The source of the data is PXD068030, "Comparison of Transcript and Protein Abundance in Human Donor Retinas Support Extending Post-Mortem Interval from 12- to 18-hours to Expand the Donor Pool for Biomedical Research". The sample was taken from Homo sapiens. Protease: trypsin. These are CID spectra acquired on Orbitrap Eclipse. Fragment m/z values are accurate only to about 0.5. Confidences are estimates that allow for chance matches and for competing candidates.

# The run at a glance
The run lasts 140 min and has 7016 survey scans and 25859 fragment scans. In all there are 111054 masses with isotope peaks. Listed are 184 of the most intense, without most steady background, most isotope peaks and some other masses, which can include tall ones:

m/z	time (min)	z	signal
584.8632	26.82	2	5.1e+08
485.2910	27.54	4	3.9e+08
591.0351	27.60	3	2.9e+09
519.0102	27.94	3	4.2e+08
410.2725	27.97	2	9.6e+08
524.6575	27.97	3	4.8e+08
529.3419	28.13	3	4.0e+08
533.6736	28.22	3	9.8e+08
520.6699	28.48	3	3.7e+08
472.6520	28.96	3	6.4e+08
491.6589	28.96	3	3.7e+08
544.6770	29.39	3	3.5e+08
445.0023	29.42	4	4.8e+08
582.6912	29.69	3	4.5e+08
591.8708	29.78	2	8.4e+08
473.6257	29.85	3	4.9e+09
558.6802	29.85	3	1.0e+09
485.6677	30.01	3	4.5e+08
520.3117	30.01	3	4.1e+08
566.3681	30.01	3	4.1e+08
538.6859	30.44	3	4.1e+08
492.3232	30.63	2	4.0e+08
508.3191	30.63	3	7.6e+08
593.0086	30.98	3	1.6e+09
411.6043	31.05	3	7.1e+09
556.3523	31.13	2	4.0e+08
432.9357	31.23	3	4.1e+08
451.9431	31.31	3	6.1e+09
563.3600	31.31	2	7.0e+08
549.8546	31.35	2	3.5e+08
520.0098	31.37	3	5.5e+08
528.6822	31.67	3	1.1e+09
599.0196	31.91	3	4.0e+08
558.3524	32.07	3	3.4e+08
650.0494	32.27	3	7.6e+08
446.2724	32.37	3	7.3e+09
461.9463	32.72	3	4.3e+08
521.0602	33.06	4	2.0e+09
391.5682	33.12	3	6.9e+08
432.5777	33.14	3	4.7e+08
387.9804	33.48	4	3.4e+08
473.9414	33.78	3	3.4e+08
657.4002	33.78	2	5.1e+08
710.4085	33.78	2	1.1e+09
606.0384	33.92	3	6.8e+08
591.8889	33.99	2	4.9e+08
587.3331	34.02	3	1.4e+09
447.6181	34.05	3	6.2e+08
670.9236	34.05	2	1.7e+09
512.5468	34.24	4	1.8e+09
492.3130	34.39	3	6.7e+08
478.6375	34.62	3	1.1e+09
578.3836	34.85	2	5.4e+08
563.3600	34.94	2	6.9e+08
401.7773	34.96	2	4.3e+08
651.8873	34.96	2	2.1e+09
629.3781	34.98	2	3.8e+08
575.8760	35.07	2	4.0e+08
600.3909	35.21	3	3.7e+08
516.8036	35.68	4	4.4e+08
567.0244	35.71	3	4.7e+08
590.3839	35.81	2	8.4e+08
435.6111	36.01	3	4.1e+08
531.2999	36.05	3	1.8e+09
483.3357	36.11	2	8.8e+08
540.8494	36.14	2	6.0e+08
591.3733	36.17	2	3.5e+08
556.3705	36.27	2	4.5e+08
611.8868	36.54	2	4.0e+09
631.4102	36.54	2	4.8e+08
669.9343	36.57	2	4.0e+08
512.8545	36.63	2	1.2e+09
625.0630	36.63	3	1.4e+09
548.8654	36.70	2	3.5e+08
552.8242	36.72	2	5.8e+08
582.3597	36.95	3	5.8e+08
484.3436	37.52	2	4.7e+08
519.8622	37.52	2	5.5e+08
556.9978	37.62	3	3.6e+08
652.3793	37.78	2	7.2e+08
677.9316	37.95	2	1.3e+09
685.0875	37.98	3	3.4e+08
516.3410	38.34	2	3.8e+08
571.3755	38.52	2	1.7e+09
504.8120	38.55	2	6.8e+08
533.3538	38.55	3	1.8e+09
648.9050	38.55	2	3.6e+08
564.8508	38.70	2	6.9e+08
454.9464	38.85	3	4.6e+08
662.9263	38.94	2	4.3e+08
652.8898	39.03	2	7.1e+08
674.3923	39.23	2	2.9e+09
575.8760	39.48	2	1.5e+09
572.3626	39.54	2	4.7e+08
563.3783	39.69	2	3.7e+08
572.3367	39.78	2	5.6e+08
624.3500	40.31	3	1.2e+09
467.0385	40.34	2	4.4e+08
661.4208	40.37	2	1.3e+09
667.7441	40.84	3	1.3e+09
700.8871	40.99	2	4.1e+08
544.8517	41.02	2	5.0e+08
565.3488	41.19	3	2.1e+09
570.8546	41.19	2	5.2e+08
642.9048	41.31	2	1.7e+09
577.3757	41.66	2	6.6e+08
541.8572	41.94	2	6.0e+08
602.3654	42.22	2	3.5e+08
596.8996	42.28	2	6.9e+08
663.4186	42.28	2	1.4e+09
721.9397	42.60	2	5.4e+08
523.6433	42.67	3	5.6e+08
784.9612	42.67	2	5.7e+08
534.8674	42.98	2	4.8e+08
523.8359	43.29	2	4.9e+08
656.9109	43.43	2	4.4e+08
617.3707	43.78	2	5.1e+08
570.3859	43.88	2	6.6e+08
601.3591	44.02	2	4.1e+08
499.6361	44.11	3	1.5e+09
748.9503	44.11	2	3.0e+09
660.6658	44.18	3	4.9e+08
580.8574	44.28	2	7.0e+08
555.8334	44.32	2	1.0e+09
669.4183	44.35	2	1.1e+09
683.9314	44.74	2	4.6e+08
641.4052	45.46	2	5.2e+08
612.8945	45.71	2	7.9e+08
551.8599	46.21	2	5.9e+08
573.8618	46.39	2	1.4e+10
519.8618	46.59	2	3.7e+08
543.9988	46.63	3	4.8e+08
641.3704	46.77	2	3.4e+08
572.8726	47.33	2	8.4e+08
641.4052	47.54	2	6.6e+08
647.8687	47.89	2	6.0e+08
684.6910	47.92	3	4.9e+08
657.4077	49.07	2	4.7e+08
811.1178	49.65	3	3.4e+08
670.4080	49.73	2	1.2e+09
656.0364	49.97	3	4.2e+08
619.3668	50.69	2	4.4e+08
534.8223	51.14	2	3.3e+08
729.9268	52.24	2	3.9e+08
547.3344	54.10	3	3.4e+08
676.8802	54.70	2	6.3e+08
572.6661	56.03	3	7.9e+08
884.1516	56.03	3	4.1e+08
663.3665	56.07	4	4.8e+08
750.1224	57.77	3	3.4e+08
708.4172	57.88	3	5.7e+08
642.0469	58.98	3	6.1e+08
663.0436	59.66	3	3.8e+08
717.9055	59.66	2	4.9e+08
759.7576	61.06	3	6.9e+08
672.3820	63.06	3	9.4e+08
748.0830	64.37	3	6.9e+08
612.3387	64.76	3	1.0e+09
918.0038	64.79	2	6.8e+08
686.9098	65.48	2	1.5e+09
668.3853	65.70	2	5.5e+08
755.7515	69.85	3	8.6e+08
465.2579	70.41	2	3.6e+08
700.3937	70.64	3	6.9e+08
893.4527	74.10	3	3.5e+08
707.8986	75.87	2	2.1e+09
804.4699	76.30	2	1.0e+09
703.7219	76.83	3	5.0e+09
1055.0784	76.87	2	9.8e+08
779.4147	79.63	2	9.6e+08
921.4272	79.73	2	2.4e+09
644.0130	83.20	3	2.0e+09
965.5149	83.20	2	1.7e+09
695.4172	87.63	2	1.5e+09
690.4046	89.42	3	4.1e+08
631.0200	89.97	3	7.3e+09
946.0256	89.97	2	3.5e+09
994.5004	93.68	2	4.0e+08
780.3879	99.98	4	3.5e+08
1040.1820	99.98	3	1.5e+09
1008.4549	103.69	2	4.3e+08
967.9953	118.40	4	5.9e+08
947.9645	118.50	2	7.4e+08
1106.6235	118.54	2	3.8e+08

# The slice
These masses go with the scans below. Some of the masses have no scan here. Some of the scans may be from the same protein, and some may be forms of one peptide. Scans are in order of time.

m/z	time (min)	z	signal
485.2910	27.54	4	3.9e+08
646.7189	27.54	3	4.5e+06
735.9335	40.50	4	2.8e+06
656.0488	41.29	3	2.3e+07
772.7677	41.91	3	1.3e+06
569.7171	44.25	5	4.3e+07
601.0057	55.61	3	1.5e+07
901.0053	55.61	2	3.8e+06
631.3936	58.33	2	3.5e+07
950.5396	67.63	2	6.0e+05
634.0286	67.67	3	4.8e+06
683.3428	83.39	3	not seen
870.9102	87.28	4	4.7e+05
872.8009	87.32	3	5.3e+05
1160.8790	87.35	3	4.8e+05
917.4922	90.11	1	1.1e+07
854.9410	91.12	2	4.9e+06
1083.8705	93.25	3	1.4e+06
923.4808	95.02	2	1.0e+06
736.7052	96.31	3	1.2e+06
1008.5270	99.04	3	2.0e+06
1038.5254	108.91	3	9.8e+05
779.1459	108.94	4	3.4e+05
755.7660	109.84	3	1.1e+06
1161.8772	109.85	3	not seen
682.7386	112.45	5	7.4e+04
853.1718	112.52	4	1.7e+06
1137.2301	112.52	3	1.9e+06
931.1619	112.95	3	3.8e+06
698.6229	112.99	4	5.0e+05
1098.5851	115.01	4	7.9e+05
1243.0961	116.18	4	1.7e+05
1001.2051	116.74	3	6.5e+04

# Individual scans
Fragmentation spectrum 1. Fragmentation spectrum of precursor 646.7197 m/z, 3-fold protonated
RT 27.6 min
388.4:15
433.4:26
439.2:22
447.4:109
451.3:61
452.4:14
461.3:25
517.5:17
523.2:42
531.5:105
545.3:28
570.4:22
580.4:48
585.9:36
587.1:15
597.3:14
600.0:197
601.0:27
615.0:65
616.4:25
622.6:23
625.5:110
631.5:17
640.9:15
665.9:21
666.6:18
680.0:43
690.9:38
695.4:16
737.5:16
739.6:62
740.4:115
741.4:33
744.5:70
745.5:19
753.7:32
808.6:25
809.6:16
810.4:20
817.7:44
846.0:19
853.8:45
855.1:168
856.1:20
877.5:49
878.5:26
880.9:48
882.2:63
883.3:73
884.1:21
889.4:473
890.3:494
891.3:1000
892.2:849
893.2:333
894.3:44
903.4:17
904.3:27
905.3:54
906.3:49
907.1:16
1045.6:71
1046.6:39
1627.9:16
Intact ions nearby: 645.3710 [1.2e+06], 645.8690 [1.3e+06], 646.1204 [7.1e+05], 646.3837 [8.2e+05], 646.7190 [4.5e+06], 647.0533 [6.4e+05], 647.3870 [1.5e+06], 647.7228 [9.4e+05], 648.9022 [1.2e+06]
Putative IDs:
  (tmtpro)-GVK(tmtpro)PAHC(cam)EK(tmtpro) - 0.99
Protein: Ketimine reductase mu-crystallin (CRYM, Q14894)
Peak assignments: y1 (451.3); y2 (580.4); y3 (740.4); y4 (877.5); y4^2 (439.2); y6 (1045.6); y6^2 (523.2); y7^2 (739.6); b2 (461.3); b3^2 (447.4); b5^2 (531.5); b6^2 (600.0); b7^2 (680.0); b8^2 (744.5); y1 M+1 (452.4); y3 M+1 (741.4); y4 M+1 (878.5); y6 M+1 (1046.6)

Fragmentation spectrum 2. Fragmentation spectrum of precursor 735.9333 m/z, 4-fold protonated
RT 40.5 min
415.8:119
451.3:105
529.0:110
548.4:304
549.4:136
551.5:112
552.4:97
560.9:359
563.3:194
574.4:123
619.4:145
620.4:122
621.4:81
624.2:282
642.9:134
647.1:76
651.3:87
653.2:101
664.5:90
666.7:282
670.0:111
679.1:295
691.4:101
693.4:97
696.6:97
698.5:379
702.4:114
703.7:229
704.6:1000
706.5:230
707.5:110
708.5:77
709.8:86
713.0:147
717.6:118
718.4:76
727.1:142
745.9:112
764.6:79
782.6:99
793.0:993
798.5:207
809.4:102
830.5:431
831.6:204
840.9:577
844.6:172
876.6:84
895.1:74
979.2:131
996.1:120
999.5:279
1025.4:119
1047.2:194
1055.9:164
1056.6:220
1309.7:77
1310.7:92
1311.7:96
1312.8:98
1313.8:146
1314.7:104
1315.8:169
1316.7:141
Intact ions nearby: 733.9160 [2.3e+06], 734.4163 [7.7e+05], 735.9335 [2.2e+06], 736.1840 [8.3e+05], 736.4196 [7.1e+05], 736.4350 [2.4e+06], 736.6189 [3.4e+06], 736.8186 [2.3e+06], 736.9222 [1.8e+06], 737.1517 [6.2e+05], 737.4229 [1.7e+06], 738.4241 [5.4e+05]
Putative IDs:
  (tmtpro)-TPAQQPGPAK(tmtpro)PPTQQVGTPK(tmtpro) - 0.99
Protein: Protein piccolo (PCLO, Q9Y6V0)
Peak assignments: y1 (451.3); y2 (548.4); y4 (706.5); y10^2 (679.1); y11^2 (895.1); y13^2 (979.2); y13^3 (653.2); y15^2 (1056.6); y15^3 (704.6); b3 (574.4); b4 (702.4); b5 (830.5); b10^2 (793.0); y13-H2O^3 (647.1); y2 M+1 (549.4); y4 M+1 (707.5); b5 M+1 (831.6)

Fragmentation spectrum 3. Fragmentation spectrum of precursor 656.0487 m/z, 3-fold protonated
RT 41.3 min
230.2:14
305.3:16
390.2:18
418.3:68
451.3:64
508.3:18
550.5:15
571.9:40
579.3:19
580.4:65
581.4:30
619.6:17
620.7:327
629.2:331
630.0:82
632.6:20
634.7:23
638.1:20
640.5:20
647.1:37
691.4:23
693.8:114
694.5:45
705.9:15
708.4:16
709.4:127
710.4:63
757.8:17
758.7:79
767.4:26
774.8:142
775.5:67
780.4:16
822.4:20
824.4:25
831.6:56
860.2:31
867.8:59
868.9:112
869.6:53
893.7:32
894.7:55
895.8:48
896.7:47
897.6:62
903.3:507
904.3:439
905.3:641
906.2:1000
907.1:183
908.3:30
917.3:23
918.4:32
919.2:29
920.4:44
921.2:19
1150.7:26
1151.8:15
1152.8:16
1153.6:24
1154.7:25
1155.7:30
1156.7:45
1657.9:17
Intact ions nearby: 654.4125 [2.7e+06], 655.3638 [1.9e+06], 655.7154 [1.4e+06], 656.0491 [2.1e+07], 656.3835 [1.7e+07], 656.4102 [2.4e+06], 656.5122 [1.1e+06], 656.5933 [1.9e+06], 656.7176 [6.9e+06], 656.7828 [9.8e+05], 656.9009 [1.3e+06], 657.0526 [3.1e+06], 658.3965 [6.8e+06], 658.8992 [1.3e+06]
Putative IDs:
  (tmtpro)-IYEK(tmtpro)DEEK(tmtpro) - 0.99
Protein: Glyoxalase domain-containing protein 4 (GLOD4, Q9HC38)
Peak assignments: y1 (451.3); y2 (580.4); y3 (709.4); y4 (824.4); y7^2 (774.8); b1 (418.3); b4^2 (571.9); b7^2 (758.7); y3-H2O (691.4); y5^2 or b5^2 (629.2); b6^2 or y6^2 (693.8)

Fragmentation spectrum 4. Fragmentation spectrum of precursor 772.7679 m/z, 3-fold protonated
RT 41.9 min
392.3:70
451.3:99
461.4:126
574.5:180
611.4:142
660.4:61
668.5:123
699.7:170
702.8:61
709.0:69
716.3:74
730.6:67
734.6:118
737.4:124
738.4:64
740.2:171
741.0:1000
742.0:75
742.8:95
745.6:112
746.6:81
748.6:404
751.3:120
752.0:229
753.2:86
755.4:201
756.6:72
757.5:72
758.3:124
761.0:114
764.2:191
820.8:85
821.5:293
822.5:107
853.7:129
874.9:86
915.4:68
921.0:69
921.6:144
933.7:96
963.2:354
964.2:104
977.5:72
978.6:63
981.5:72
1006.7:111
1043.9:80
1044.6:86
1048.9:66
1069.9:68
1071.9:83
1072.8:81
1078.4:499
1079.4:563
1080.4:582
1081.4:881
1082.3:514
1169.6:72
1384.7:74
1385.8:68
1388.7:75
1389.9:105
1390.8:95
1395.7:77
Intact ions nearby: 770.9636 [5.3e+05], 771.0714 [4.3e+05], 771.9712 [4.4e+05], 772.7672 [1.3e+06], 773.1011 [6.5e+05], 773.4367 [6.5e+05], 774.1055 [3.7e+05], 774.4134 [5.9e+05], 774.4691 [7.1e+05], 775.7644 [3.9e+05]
Putative IDs:
  (tmtpro)-SPK(tmtpro)PESTC(cam)PLC(cam)K(tmtpro) - 0.99
Protein: Protein piccolo (PCLO, Q9Y6V0)
Peak assignments: y1 (451.3); y2 (611.4); y4 (821.5); y5 (981.5); y7 (1169.6); y9 (1395.7); y11^2 (963.2); b1 (392.3); b3 (921.6); b5^2 (574.5); b7^2 (668.5); b8^2 (748.6); b10^2 (853.7); b11^2 (933.7); a2 or b3^2 (461.4); y4 M+1 (822.5)

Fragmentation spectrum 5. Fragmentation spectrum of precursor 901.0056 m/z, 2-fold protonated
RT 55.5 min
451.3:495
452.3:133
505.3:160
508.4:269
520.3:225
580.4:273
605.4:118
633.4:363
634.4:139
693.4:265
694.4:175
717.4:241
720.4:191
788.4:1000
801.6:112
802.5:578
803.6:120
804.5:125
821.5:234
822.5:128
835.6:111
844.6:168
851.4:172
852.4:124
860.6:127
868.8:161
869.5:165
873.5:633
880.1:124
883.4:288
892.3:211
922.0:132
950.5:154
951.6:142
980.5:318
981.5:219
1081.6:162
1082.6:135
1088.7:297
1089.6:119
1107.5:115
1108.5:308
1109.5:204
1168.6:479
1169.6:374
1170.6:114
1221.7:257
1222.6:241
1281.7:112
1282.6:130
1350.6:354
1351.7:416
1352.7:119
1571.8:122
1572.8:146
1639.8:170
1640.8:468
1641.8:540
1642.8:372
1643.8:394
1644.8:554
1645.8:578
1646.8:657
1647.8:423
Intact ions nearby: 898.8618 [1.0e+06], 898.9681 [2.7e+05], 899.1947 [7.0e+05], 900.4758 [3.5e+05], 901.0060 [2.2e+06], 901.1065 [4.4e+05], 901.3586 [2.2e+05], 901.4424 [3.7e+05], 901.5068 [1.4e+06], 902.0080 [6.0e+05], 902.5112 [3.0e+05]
Putative IDs:
  (tmtpro)-SQISMEQLEK(tmtpro) - 0.99
Protein: Carbonic anhydrase 14 (CA14, Q9ULX7)
Peak assignments: y1 (451.3); y2 (580.4); y3 (693.4); y4 (821.5); y5 (950.5); y6 (1081.6); y7 (1168.6); y8 (1281.7); b2 (520.3); b3 (633.4); b4 (720.4); b5 (851.4); b6 (980.5); b7 (1108.5); b8 (1221.7); b9 (1350.6); y4-NH3 (804.5); a3 (605.4); parent-H2O^2 (892.3); y1 M+1 (452.3); b3 M+1 (634.4); y4 M+1 (822.5); b6 M+1 (981.5); y6 M+1 (1082.6); b7 M+1 (1109.5); y7 M+1 (1169.6); b8 M+1 (1222.6)

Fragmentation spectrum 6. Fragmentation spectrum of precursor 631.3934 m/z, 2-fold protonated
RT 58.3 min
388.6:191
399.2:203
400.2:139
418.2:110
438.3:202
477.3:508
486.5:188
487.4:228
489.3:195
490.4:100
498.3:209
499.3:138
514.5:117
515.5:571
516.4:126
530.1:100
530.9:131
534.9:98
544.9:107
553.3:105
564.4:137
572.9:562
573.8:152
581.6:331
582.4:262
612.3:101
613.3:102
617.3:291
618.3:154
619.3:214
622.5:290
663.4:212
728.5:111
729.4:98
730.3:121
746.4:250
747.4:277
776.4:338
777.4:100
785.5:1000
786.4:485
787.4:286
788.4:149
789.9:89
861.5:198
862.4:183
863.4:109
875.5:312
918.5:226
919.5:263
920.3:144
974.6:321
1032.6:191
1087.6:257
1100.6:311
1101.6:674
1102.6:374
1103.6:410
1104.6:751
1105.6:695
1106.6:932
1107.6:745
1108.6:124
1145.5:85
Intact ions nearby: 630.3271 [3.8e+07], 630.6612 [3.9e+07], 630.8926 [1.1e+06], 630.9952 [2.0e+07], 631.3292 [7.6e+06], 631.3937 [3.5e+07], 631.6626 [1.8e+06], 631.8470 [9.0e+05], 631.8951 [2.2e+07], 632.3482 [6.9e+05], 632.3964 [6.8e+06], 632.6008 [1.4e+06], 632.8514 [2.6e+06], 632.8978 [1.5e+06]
Putative IDs:
  (tmtpro)-GDSVIVVLR - 0.99
Protein: Small nuclear ribonucleoprotein Sm D2 (SNRPD2, P62316)
Peak assignments: y7 (785.5); b2 (477.3); b3 (564.4); b4 (663.4); b5 (776.4); b6 (875.5); b7 (974.6); b8 (1087.6); parent-H2O^2 (622.5); b5 M+1 (777.4); y7 M+1 (786.4)

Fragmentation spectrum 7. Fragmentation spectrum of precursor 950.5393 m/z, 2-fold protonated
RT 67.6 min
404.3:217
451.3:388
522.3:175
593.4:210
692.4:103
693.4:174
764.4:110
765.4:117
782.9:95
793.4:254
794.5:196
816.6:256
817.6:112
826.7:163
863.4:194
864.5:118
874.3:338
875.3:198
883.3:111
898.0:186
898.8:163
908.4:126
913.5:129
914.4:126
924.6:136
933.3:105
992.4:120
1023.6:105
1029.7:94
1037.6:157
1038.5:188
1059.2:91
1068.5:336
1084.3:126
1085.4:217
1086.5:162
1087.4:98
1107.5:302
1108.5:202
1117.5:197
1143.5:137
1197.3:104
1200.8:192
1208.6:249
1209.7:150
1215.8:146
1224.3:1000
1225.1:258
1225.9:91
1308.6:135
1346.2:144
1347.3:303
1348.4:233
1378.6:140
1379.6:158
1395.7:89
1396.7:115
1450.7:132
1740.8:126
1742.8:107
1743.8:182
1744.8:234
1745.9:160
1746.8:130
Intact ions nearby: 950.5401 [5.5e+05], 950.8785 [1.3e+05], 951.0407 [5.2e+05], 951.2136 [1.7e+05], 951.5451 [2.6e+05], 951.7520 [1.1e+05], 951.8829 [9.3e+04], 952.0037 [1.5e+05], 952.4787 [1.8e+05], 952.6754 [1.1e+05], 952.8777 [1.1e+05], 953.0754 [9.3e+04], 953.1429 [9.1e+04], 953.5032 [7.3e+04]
Putative IDs:
  (tmtpro)-SLGMAVEDTVAAK(tmtpro) - 0.99
Protein: Ketimine reductase mu-crystallin (CRYM, Q14894)
Peak assignments: y1 (451.3); y2 (522.3); y3 (593.4); y4 (692.4); y5 (793.4); y7 (1037.6); y11 (1395.7); b4 (693.4); b5 (764.4); b6 (863.4); b7 (992.4); b8 (1107.5); b9 (1208.6); b6 M+1 (864.5); b8 M+1 (1108.5); b9 M+1 (1209.7)

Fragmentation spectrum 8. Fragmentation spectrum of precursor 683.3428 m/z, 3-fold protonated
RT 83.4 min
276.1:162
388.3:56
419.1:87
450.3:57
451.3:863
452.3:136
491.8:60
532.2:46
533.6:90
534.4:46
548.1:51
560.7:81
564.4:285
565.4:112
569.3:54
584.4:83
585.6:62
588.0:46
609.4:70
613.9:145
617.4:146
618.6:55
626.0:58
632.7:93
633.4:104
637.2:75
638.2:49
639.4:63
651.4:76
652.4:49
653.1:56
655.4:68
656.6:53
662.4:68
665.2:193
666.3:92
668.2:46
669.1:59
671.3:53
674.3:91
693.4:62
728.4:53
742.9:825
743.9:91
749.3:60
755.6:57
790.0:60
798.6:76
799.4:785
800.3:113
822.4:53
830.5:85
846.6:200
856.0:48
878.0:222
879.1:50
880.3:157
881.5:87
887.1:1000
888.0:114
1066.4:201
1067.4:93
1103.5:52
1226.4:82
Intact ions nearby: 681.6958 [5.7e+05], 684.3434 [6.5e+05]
Putative IDs:
  (tmtpro)-EWEMWC(cam)EELK(tmtpro) - 0.99
Protein: Nesprin-2 (SYNE2, Q8WXH0)
Peak assignments: y1 (451.3); y2 (564.4); y3 (693.4); y4 (822.4); y5^2 (491.8); b3 (749.3); b4 (880.3); b5 (1066.4); b5^2 (533.6); b6 (1226.4); b6^2 (613.9); b8^2 (742.9); b9^2 (799.4); y1 M+1 (452.3); y2 M+1 (565.4); b4 M+1 (881.5); b5 M+1 (1067.4)

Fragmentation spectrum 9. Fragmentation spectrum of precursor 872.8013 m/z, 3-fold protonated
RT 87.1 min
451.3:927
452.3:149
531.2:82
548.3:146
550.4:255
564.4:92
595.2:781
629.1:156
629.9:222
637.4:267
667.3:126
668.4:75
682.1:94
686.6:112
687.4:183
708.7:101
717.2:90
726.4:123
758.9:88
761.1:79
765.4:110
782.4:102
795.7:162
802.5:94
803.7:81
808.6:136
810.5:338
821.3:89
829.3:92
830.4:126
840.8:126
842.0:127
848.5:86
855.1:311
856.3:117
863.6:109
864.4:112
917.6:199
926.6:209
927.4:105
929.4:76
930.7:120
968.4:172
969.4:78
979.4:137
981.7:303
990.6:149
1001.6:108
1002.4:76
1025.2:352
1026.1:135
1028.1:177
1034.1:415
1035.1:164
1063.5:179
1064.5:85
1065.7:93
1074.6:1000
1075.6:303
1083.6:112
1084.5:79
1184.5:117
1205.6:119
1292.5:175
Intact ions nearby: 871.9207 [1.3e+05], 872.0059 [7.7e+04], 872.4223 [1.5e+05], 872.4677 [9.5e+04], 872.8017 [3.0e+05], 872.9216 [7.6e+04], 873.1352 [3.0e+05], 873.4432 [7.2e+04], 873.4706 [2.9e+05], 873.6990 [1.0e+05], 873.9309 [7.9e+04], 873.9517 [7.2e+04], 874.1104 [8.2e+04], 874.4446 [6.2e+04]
Putative IDs:
  (tmtpro)-EEEEFN(deam)TGPLSVLTQSVK(tmtpro) - 0.90
Protein: Small nuclear ribonucleoprotein Sm D2 (SNRPD2, P62316)
Peak assignments: y1 (451.3); y2 (550.4); y3 (637.4); y4 (765.4); y6 (979.4); y11^2 (717.2); b4 (821.3); b5 (968.4); b7 (1184.5); b10^2 (726.4); b14^2 (926.6); b15^2 (990.6); b16^2 (1034.1); y5-H2O (848.5); b11-H2O^2 (761.1); b12-H2O^2 (810.5); b14-H2O^2 (917.6); b15-H2O^2 (981.7); b16-H2O^2 (1025.2); b17-H2O^2 (1074.6); b6 or b17^2 (1083.6); y1 M+1 (452.3); b5 M+1 (969.4)

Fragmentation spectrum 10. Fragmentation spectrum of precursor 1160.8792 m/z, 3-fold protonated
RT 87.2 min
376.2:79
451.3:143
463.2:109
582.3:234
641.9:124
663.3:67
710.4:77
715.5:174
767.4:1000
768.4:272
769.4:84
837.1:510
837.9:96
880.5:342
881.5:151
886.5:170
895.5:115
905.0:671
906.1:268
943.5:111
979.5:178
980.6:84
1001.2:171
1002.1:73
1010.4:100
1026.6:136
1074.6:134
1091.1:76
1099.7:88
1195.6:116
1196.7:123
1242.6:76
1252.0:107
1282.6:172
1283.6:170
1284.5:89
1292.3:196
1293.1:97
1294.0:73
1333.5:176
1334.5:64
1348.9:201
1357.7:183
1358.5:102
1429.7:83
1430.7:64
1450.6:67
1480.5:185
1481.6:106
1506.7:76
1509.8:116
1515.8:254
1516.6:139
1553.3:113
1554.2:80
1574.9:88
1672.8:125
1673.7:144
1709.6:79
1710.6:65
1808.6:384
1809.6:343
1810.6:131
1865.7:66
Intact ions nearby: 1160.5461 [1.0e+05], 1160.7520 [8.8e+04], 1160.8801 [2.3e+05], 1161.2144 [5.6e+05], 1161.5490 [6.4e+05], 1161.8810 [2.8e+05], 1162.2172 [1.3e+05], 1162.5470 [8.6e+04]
Putative IDs:
  (tmtpro)-ASPDGYDC(cam)YFDNVGGEFSN(deam)TVIGQMK(tmtpro) - 0.95
Protein: Prostaglandin reductase 1 (PTGR1, Q14914)
Peak assignments: y1 (451.3); y2 (582.3); y3 (710.4); y4 (767.4); y5 (880.5); y6 (979.5); y8 (1195.6); y9 (1282.6); y9^2 (641.9); y10 (1429.7); y10^2 (715.5); y13 (1672.8); y13^2 (837.1); y14^2 (886.5); y15^2 (943.5); y16^2 (1001.2); y17^2 (1074.6); y24^2 (1509.8); y25^2 (1553.3); b1 (376.2); b2 (463.2); b6 (895.5); b7 (1010.4); b9 (1333.5); b10 (1480.5); b12 (1709.6); b13 (1808.6); b13^2 (905.0); b14 (1865.7); b16^2 (1026.6); b20^2 (1252.0); b22^2 (1357.7); b24^2 (1450.6); b25^2 (1515.8); b17-H2O^2 (1091.1); b20-H2O^2 (1242.6); b21-H2O^2 (1292.3); b25-H2O^2 (1506.7); y4 M+1 (768.4); y5 M+1 (881.5); y6 M+1 (980.6); y9 M+1 (1283.6); b9 M+1 (1334.5); y10 M+1 (1430.7); b10 M+1 (1481.6); y13 M+1 (1673.7); b12 M+1 (1710.6); b13 M+1 (1809.6)

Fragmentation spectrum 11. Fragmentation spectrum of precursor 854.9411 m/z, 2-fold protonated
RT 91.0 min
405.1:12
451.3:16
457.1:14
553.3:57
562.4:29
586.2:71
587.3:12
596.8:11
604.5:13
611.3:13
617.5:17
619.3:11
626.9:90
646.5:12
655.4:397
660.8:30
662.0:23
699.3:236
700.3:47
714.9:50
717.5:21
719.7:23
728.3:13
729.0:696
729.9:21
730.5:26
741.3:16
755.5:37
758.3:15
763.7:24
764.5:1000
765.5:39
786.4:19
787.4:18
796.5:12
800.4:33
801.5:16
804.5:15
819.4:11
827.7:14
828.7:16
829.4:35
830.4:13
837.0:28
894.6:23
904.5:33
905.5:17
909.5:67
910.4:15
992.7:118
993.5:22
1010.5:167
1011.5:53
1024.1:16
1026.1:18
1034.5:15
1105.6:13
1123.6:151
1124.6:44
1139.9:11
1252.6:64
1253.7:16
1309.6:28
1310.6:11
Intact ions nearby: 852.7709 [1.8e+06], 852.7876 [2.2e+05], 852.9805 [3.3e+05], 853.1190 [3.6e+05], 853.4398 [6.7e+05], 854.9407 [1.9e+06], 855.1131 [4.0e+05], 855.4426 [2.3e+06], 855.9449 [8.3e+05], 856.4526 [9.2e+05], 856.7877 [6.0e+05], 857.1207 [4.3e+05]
Putative IDs:
  (tmtpro)-SSGYPLTIEGFAY - 0.99
Protein: Heterogeneous nuclear ribonucleoprotein U-like protein 1 (HNRNPUL1, Q9BUJ2)
Peak assignments: y5 (586.2); y7 (800.4); b6 (909.5); b8 (1123.6); b9 (1252.6); b10 (1309.6); b4 or y6 (699.3); b7-H2O or y9-H2O (992.7); y9 or b7 (1010.5); y5 M+1 (587.3); y7 M+1 (801.5); b6 M+1 (910.4); b8 M+1 (1124.6); b9 M+1 (1253.7); b10 M+1 (1310.6)

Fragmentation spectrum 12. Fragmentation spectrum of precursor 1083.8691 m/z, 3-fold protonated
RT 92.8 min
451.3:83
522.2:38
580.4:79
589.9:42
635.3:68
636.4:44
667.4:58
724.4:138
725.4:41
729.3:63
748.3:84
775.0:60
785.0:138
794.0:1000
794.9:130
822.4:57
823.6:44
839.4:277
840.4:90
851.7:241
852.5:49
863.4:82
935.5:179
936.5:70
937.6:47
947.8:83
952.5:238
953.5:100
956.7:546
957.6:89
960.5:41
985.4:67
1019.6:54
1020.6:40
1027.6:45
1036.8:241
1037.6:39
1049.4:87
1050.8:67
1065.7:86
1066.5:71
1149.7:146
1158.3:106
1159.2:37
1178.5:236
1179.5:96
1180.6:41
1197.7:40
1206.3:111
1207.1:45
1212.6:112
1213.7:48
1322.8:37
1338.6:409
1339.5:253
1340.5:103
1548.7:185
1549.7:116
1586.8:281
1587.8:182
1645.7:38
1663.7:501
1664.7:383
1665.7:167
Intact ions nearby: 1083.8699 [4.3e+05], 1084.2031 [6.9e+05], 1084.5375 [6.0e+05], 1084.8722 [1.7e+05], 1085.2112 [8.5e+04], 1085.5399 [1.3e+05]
Putative IDs: no reliable match

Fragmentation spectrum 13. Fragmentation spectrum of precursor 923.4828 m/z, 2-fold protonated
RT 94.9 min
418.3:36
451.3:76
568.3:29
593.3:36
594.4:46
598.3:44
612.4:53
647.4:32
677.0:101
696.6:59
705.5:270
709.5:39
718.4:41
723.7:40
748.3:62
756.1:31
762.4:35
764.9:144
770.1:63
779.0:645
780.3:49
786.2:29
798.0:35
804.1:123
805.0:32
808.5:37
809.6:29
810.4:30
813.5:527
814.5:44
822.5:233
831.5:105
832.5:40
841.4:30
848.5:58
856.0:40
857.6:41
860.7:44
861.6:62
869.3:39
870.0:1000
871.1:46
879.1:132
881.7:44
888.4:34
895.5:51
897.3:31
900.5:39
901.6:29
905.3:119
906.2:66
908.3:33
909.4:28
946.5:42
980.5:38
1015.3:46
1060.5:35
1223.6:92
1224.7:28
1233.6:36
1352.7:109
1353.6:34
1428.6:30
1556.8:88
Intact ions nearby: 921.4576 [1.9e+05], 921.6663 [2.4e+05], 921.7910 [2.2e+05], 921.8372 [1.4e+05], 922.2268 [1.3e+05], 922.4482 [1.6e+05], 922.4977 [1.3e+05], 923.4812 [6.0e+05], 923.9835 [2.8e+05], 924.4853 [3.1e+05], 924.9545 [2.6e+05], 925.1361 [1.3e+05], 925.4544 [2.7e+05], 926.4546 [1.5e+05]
Putative IDs:
  (tmtpro)-LTQALDNYEGFSLA - 0.99
Protein: Probable E3 ubiquitin-protein ligase HERC3 (HERC3, Q15034)
Peak assignments: y9 (1015.3); y13 (1428.6); b1 (418.3); b3 (647.4); b4 (718.4); b5 (831.5); b6 (946.5); b7 (1060.5); b8 (1223.6); b9 (1352.7); b11 (1556.8); b5-H2O (813.5); b5 M+1 (832.5); b8 M+1 (1224.7); b9 M+1 (1353.6)

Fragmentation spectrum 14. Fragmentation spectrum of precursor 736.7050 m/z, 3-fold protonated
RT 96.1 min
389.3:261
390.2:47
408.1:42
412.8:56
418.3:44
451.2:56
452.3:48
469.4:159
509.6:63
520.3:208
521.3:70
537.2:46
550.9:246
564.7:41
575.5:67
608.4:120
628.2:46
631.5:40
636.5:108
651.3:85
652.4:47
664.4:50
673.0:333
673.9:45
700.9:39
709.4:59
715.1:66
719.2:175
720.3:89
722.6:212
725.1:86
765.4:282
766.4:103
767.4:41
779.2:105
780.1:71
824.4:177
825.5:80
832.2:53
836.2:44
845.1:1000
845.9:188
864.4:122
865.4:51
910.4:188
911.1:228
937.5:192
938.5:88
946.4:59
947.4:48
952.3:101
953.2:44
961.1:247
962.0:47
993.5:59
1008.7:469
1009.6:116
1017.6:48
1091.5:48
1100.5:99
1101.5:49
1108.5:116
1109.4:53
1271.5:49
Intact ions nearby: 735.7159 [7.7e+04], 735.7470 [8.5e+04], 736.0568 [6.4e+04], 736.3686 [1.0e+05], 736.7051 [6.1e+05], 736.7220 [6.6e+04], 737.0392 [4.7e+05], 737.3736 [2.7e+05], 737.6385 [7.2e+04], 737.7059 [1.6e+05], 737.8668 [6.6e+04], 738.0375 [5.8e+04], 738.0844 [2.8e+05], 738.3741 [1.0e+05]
Putative IDs:
  (tmtpro)-IYDQLYDEVNMMTIR - 0.99
Protein: Nesprin-2 (SYNE2, Q8WXH0)
Peak assignments: y3 (389.3); y4 (520.3); y5 (651.3); y6 (765.4); y7 (864.4); y8 (993.5); y9 (1108.5); y10 (1271.5); y10^2 (636.5); b1 (418.3); b4 (824.4); b5 (937.5); b5^2 (469.4); b6 (1100.5); b6^2 (550.9); b7^2 (608.4); b8^2 (673.0); b9^2 (722.6); b10^2 (779.2); b11^2 (845.1); b12^2 (910.4); b13^2 (961.1); b14^2 (1017.6); y9-NH3 (1091.5); b14-H2O^2 (1008.7); y4 M+1 (521.3); y5 M+1 (652.4); y6 M+1 (766.4); b4 M+1 (825.5); y7 M+1 (865.4); b5 M+1 (938.5); b6 M+1 (1101.5); y9 M+1 (1109.4)

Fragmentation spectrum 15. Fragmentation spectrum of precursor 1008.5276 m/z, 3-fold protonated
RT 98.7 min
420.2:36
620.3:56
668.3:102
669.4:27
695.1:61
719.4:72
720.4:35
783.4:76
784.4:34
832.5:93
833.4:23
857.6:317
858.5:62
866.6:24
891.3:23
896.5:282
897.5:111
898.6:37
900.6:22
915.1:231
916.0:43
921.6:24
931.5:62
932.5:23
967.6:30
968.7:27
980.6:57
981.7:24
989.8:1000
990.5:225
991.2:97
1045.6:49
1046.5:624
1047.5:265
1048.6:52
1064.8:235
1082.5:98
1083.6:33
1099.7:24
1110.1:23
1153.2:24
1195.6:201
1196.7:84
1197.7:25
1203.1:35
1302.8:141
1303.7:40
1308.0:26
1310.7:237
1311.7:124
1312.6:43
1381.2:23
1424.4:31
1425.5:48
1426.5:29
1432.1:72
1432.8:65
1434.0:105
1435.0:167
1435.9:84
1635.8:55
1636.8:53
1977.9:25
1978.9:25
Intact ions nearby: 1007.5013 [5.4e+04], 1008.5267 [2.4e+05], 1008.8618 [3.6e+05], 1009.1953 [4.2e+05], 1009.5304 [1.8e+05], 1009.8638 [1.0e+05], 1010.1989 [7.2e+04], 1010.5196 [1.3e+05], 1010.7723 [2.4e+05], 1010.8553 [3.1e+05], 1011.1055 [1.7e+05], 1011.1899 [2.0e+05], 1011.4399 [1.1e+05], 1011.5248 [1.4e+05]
Putative IDs:
  (tmtpro)-DAEVIVDWRPLDDALDSSSILYAR - 0.99
Protein: TBC1 domain family member 15 (TBC1D15, Q8TC07)
Peak assignments: y8 (896.5); y11 (1195.6); y12 (1310.7); y15 (1635.8); y17 (1977.9); y17^2 (989.8); y20^2 (1153.2); y23^2 (1302.8); b1 (420.2); b3 (620.3); b4 (719.4); b5 (832.5); b6 (931.5); b7 (1046.5); b9^2 (695.1); b12^2 (857.6); b13^2 (915.1); b16^2 (1064.8); y17-H2O^2 (980.6); b4 M+1 (720.4); b5 M+1 (833.4); y8 M+1 (897.5); b6 M+1 (932.5); b7 M+1 (1047.5); y11 M+1 (1196.7); y12 M+1 (1311.7); y15 M+1 (1636.8); y17 M+1 (1978.9)

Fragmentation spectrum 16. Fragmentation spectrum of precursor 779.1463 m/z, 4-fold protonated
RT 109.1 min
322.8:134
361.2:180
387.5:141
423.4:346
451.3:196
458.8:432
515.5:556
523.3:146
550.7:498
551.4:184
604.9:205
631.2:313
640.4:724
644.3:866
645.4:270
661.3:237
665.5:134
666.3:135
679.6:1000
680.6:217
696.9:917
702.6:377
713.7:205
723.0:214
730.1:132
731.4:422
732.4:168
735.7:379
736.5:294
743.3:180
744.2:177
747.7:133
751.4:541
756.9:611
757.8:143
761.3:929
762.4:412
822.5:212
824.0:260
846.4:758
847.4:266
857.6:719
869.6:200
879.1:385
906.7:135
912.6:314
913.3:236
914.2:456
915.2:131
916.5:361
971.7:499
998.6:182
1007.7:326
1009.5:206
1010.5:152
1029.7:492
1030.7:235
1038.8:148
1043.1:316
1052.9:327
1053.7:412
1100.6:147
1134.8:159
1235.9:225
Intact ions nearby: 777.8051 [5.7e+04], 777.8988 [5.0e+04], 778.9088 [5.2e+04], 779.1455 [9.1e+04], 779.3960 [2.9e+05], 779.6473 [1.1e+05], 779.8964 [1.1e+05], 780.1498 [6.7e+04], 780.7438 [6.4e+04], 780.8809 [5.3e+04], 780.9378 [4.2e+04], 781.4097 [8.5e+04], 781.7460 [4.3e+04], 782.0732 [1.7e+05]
Putative IDs:
  (tmtpro)-VEQIAAIAQELNELDYYDSPSVN(deam)AR - 0.95
Protein: Alpha-actinin-1 (ACTN1, P12814)
Peak assignments: y3 (361.2); y6 (644.3); y6^2 (322.8); y7 (731.4); y8 (846.4); y9 (1009.5); y14^2 (822.5); y15^2 (879.1); y17^2 (1007.7); y18^2 (1043.1); b3 (661.3); b6 (916.5); b7 (1029.7); b8 (1100.6); b13^2 (857.6); b14^2 (914.2); b15^2 (971.7); b16^2 (1052.9); b17^2 (1134.8); b19^2 (1235.9); y17-H2O^2 (998.6); y6 M+1 (645.4); y7 M+1 (732.4); y8 M+1 (847.4); y9 M+1 (1010.5); b7 M+1 (1030.7)

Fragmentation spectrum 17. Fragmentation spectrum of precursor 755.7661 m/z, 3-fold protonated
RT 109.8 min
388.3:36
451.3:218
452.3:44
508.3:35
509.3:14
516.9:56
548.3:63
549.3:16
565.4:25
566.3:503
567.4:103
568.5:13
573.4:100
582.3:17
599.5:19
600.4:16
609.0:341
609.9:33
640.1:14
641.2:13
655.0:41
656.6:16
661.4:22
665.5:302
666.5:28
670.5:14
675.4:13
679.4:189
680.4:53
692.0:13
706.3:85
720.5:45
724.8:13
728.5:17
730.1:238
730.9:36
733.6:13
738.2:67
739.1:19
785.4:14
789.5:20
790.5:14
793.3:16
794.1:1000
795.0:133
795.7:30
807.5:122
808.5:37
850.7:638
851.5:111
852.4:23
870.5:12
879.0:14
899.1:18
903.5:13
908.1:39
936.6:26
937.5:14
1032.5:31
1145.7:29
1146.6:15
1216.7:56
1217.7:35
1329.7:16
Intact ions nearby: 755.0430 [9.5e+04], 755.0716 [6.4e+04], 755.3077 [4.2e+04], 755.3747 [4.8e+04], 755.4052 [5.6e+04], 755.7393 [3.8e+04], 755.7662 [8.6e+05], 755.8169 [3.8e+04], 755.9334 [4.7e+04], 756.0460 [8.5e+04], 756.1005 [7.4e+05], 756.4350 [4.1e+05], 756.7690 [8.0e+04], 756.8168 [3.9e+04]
Putative IDs:
  (tmtpro)-ELQDLELALEGALDK(tmtpro) - 0.99
Protein: Gasdermin-A (GSDMA, Q96QA5)
Peak assignments: y1 (451.3); y2 (566.3); y3 (679.4); y5 (807.5); y6 (936.6); b6 (1032.5); b7 (1145.7); b7^2 (573.4); b8 (1216.7); b8^2 (609.0); b9 (1329.7); b9^2 (665.5); b10^2 (730.1); b12^2 (794.1); b13^2 (850.7); y2-H2O (548.3); y3-H2O (661.4); y5-H2O (789.5); y1 M+1 (452.3); y2-H2O M+1 (549.3); y2 M+1 (567.4); y3 M+1 (680.4); y5 M+1 (808.5); y6 M+1 (937.5); b7 M+1 (1146.6); b8 M+1 (1217.7)

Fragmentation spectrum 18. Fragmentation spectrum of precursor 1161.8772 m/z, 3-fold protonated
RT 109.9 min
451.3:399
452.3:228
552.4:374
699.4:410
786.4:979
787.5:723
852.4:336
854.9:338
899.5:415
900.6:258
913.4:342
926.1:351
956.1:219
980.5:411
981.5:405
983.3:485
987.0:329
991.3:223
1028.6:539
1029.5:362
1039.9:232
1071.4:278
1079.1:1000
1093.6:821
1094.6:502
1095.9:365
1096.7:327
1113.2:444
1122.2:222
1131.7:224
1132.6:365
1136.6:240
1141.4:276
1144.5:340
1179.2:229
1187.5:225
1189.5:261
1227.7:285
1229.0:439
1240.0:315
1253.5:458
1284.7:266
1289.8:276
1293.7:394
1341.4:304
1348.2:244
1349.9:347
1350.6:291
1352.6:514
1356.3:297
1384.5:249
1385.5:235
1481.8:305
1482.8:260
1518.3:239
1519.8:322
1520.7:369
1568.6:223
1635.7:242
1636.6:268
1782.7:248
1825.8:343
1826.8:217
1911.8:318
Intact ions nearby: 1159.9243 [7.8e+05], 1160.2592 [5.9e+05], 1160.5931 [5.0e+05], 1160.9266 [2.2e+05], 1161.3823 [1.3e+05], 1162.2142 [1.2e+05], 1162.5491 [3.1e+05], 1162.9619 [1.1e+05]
Putative IDs:
  (tmtpro)-FAENDVIGC(triox)FADFEC(cam)GNDVELSFTK(tmtpro) - 0.75
Protein: Heterogeneous nuclear ribonucleoprotein U-like protein 1 (HNRNPUL1, Q9BUJ2), if the peptide is right
Peak assignments: y1 (451.3); y2 (552.4); y3 (699.4); y4 (786.4); y5 (899.5); y6 (1028.6); y12^2 (852.4); y14^2 (983.3); b6 (980.5); b7 (1093.6); b11 (1519.8); b14^2 (956.1); b18^2 (1179.2); b19^2 (1229.0); b21^2 (1349.9); y21-H2O^2 (1350.6); b8-H2O (1132.6); y18-NH3^2 or y18-H2O^2 (1187.5); y5 M+1 (900.6); y6 M+1 (1029.5); b7 M+1 (1094.6); b11 M+1 (1520.7)

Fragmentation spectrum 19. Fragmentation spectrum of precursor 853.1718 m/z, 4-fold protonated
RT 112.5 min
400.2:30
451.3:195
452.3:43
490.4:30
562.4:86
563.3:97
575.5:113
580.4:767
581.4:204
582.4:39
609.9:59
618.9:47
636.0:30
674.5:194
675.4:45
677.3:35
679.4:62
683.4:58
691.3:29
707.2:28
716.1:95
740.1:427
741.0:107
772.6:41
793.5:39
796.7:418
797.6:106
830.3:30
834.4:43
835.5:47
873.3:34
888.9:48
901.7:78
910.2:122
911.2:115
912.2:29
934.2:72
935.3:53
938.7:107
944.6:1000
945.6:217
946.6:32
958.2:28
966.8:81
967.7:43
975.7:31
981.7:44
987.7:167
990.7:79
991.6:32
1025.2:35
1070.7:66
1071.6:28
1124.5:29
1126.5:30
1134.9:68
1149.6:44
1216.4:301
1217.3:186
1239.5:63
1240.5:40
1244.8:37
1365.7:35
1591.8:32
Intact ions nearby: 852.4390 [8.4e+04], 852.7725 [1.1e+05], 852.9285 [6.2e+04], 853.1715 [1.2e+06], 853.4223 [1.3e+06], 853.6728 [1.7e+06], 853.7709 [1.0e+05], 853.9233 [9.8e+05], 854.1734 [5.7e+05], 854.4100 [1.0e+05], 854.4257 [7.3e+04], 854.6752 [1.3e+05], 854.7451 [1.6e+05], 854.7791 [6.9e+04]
Putative IDs:
  (tmtpro)-EAATTEELSELLDC(cam)LC(cam)QYGENVEK(tmtpro) - 0.99
Protein: Nesprin-2 (SYNE2, Q8WXH0)
Peak assignments: y1 (451.3); y2 (580.4); y3 (679.4); y4 (793.5); y6^2 (490.4); y8^2 (636.0); y9^2 (716.1); y10^2 (772.6); y12^2 (910.2); y13^2 (966.8); b4 (677.3); b8 (1149.6); b8^2 (575.5); b10 (1365.7); b11^2 (740.1); b12 (1591.8); b12^2 (796.7); b14^2 (934.2); b15^2 (990.7); b16^2 (1070.7); b18^2 (1216.4); b19^2 (1244.8); y2-H2O (562.4); y2-NH3 (563.3); y7-H2O (1124.5); y1 M+1 (452.3); y2 M+1 (581.4)

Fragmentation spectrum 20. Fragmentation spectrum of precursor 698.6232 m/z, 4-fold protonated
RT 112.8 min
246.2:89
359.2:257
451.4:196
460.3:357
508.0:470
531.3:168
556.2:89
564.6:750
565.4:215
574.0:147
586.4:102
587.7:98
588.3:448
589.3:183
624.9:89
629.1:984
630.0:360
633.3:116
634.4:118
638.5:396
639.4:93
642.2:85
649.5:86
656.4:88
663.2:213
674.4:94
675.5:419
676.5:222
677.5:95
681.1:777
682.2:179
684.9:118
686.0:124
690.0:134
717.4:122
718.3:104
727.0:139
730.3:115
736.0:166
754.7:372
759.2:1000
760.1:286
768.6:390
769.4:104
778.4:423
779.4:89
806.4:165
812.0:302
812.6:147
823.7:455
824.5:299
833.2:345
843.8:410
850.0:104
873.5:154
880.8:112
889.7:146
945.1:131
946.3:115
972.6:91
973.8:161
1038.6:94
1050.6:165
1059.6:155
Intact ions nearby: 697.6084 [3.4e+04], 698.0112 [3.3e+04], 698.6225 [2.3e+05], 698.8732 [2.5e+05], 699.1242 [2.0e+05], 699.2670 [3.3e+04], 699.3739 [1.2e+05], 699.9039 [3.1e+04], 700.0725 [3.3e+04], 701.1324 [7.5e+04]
Putative IDs:
  (tmtpro)-VLSAPELLEFLEDQGEEGATLAR - 0.99
Protein: 1-phosphatidylinositol 4,5-bisphosphate phosphodiesterase delta-3 (PLCD3, Q8N3E9)
Peak assignments: y2 (246.2); y3 (359.2); y4 (460.3); y5 (531.3); y6 (588.3); y7 (717.4); y11^2 (574.0); y12^2 (638.5); y14^2 (768.6); y15^2 (833.2); y16^2 (889.7); b4 (675.5); b11^2 (759.2); b12^2 (823.7); b14^2 (945.1); b15^2 (973.8); b3-H2O (586.4); y6 M+1 (589.3); b4 M+1 (676.5)

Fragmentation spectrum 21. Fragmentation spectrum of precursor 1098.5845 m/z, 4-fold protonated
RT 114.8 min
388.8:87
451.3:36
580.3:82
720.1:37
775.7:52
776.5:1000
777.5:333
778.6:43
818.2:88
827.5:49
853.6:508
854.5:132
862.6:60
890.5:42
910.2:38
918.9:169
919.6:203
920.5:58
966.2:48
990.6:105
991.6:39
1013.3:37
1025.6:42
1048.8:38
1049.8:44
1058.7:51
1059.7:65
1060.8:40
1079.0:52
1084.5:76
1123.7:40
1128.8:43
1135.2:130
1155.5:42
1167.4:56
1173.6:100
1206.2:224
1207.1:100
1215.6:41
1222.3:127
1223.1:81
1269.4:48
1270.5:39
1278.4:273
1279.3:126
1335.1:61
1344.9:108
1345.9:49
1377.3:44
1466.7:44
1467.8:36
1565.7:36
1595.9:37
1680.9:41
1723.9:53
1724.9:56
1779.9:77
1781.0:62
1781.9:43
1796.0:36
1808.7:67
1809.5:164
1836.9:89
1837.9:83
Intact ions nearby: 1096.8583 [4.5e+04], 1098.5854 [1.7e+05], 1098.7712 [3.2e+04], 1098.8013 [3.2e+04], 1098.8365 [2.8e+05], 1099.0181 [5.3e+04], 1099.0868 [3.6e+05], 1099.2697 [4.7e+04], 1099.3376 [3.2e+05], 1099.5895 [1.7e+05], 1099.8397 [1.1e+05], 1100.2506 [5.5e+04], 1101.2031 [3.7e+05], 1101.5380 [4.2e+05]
Putative IDs:
  (tmtpro)-NQFQDFPEQLTALPALETINLEENEIVDVPVEK(tmtpro) - 0.90
Protein: Leucine-rich repeat-containing protein 20 (LRRC20, Q8TCA0)
Peak assignments: y1 (451.3); y2 (580.3); y4 (776.5); y4^2 (388.8); y6 (990.6); y14^2 (966.2); y20^2 (1278.4); b6 (1084.5); b12 (1723.9); b13 (1836.9); b16^2 (1059.7); b21^2 (1344.9); y17-H2O^2 (1128.8); b12-H2O^2 (853.6); b19-H2O^2 (1222.3); y4 M+1 (777.5); y6 M+1 (991.6); b12 M+1 (1724.9); b13 M+1 (1837.9)

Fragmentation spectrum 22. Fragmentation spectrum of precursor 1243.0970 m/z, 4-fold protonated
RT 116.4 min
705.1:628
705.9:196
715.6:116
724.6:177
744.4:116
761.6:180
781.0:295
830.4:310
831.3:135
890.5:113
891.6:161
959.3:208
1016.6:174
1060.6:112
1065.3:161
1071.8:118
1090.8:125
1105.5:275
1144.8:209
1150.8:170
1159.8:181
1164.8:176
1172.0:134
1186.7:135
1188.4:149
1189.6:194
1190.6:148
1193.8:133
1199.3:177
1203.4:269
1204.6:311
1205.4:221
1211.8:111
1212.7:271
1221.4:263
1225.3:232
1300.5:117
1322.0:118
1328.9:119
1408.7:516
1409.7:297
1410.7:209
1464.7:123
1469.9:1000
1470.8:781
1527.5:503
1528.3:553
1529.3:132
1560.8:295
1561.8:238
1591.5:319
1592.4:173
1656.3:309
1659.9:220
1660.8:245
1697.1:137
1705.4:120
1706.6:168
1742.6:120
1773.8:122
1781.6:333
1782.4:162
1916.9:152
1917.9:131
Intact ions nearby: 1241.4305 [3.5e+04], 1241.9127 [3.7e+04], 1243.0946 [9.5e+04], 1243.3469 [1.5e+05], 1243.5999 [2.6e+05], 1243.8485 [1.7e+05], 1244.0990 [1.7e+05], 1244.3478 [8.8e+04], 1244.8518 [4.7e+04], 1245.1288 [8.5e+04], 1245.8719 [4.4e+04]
Putative IDs:
  (tmtpro)-LNELDSEVQDIVEQDPGQAQEWM(ox)DNLMIPFQQYQQVSQR - 0.45
  (tmtpro)-LNELDSEVQDIVEQDPGQAQEWMDNLM(ox)IPFQQYQQVSQR - 0.40
Protein: Nesprin-2 (SYNE2, Q8WXH0)
Peak assignments, assuming the first: y11 (1408.7); y11^2 (705.1); y12^2 (761.6); y21^2 (1328.9); y24^2 (1469.9); y25^2 (1527.5); y26^2 (1591.5); y28^2 (1705.4); b7 (1105.5); b8 (1204.6); b11 (1560.8); b12 (1659.9); b12^2 (830.4); b14 (1916.9); b28^2 (1781.6); b8-H2O (1186.7); b8 M+1 (1205.4); y11 M+1 (1409.7); b11 M+1 (1561.8); b12 M+1 (1660.8); b14 M+1 (1917.9)

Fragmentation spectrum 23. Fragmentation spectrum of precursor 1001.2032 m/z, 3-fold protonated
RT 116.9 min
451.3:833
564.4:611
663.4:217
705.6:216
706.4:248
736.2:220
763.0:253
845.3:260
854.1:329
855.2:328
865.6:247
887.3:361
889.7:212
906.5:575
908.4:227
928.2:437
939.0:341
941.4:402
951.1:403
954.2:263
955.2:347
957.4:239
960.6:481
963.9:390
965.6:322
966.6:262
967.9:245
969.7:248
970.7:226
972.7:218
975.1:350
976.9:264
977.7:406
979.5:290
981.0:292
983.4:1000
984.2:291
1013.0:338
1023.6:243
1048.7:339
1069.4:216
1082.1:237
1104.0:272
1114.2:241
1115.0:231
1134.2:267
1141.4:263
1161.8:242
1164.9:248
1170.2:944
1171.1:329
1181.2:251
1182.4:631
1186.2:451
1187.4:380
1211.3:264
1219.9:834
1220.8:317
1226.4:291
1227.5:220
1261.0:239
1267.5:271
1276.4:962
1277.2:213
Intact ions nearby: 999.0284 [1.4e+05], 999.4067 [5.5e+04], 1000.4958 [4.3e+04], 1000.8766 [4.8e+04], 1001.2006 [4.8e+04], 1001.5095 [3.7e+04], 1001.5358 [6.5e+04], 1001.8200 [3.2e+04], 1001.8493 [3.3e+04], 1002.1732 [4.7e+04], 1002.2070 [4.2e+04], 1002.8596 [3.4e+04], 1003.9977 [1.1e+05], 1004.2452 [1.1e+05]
Putative IDs:
  (tmtpro)-N(deam)FLTQDSADLDSIEAVANEVLK(tmtpro) - 0.35
  (tmtpro)-NFLTQ(deam)DSADLDSIEAVANEVLK(tmtpro) - 0.05
Protein: Laminin subunit beta-1 (LAMB1, P07942), if the peptide is right
Peak assignments, assuming the first: y1 (451.3); y2 (564.4); y3 (663.4); y5 (906.5); y6 (977.7); y19^2 (1161.8); b8 (1182.4); b14^2 (928.2); b15^2 (963.9); b16^2 (1013.0); b17^2 (1048.7); b19^2 (1170.2); b20^2 (1219.9); b21^2 (1276.4)

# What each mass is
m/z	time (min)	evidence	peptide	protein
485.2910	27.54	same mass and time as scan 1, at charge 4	(tmtpro)-GVK(tmtpro)PAHC(cam)EK(tmtpro)	CRYM
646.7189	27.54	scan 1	(tmtpro)-GVK(tmtpro)PAHC(cam)EK(tmtpro)	CRYM
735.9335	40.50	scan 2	(tmtpro)-TPAQQPGPAK(tmtpro)PPTQQVGTPK(tmtpro)	PCLO
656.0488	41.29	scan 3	(tmtpro)-IYEK(tmtpro)DEEK(tmtpro)	GLOD4
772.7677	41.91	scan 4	(tmtpro)-SPK(tmtpro)PESTC(cam)PLC(cam)K(tmtpro)	PCLO
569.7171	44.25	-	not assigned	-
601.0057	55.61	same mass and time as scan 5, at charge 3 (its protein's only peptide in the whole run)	(tmtpro)-SQISMEQLEK(tmtpro)	CA14 (rests on one peptide)
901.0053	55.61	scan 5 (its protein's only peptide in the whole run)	(tmtpro)-SQISMEQLEK(tmtpro)	CA14 (rests on one peptide)
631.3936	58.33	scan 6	(tmtpro)-GDSVIVVLR	SNRPD2
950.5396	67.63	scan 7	(tmtpro)-SLGMAVEDTVAAK(tmtpro)	CRYM
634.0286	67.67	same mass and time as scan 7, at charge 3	(tmtpro)-SLGMAVEDTVAAK(tmtpro)	CRYM
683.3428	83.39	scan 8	(tmtpro)-EWEMWC(cam)EELK(tmtpro)	SYNE2
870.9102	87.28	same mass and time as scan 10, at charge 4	(tmtpro)-ASPDGYDC(cam)YFDNVGGEFSN(deam)TVIGQMK(tmtpro)	PTGR1
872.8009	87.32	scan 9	(tmtpro)-EEEEFN(deam)TGPLSVLTQSVK(tmtpro)	SNRPD2
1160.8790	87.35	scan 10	(tmtpro)-ASPDGYDC(cam)YFDNVGGEFSN(deam)TVIGQMK(tmtpro)	PTGR1
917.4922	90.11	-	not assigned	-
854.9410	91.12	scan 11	(tmtpro)-SSGYPLTIEGFAY	HNRNPUL1
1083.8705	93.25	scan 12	not assigned	-
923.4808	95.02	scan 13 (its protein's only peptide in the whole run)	(tmtpro)-LTQALDNYEGFSLA	HERC3 (rests on one peptide)
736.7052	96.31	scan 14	(tmtpro)-IYDQLYDEVNMMTIR	SYNE2
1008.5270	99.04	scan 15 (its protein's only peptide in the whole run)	(tmtpro)-DAEVIVDWRPLDDALDSSSILYAR	TBC1D15 (rests on one peptide)
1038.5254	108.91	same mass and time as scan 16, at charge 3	(tmtpro)-VEQIAAIAQELNELDYYDSPSVN(deam)AR	ACTN1
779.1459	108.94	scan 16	(tmtpro)-VEQIAAIAQELNELDYYDSPSVN(deam)AR	ACTN1
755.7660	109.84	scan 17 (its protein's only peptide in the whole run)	(tmtpro)-ELQDLELALEGALDK(tmtpro)	GSDMA (rests on one peptide)
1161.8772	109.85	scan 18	(tmtpro)-FAENDVIGC(triox)FADFEC(cam)GNDVELSFTK(tmtpro) (uncertain)	HNRNPUL1, if the peptide is right
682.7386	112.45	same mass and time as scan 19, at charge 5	(tmtpro)-EAATTEELSELLDC(cam)LC(cam)QYGENVEK(tmtpro)	SYNE2
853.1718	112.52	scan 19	(tmtpro)-EAATTEELSELLDC(cam)LC(cam)QYGENVEK(tmtpro)	SYNE2
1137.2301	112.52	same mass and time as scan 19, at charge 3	(tmtpro)-EAATTEELSELLDC(cam)LC(cam)QYGENVEK(tmtpro)	SYNE2
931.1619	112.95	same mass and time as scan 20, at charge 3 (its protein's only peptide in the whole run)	(tmtpro)-VLSAPELLEFLEDQGEEGATLAR	PLCD3 (rests on one peptide)
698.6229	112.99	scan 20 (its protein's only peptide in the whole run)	(tmtpro)-VLSAPELLEFLEDQGEEGATLAR	PLCD3 (rests on one peptide)
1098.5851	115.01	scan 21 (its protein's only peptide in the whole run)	(tmtpro)-NQFQDFPEQLTALPALETINLEENEIVDVPVEK(tmtpro)	LRRC20 (rests on one peptide)
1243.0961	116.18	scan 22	(tmtpro)-LNELDSEVQDIVEQDPGQAQEWM(ox)DNLMIPFQQYQQVSQR (site uncertain)	SYNE2
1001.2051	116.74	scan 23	(tmtpro)-N(deam)FLTQDSADLDSIEAVANEVLK(tmtpro) (only a guess)	LAMB1, if the peptide is right

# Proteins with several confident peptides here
- Scans 1 and 7: 2 peptides of Ketimine reductase mu-crystallin (CRYM, Q14894). These scans cover residues 278-286 and 292-304 of its 314 residues.
- Scans 2 and 4: 2 peptides of Protein piccolo (PCLO, Q9Y6V0). These scans cover residues 400-419 and 1052-1063 of its 5142 residues.
- Scans 6 and 9: 2 peptides of Small nuclear ribonucleoprotein Sm D2 (SNRPD2, P62316). These scans cover residues 20-37 and 103-111 of its 118 residues.
- Scans 8, 14, 19 and 22: 4 peptides of Nesprin-2 (SYNE2, Q8WXH0). These scans cover residues 3459-3468, 3500-3523, 3734-3772 and 5281-5295 of its 6885 residues.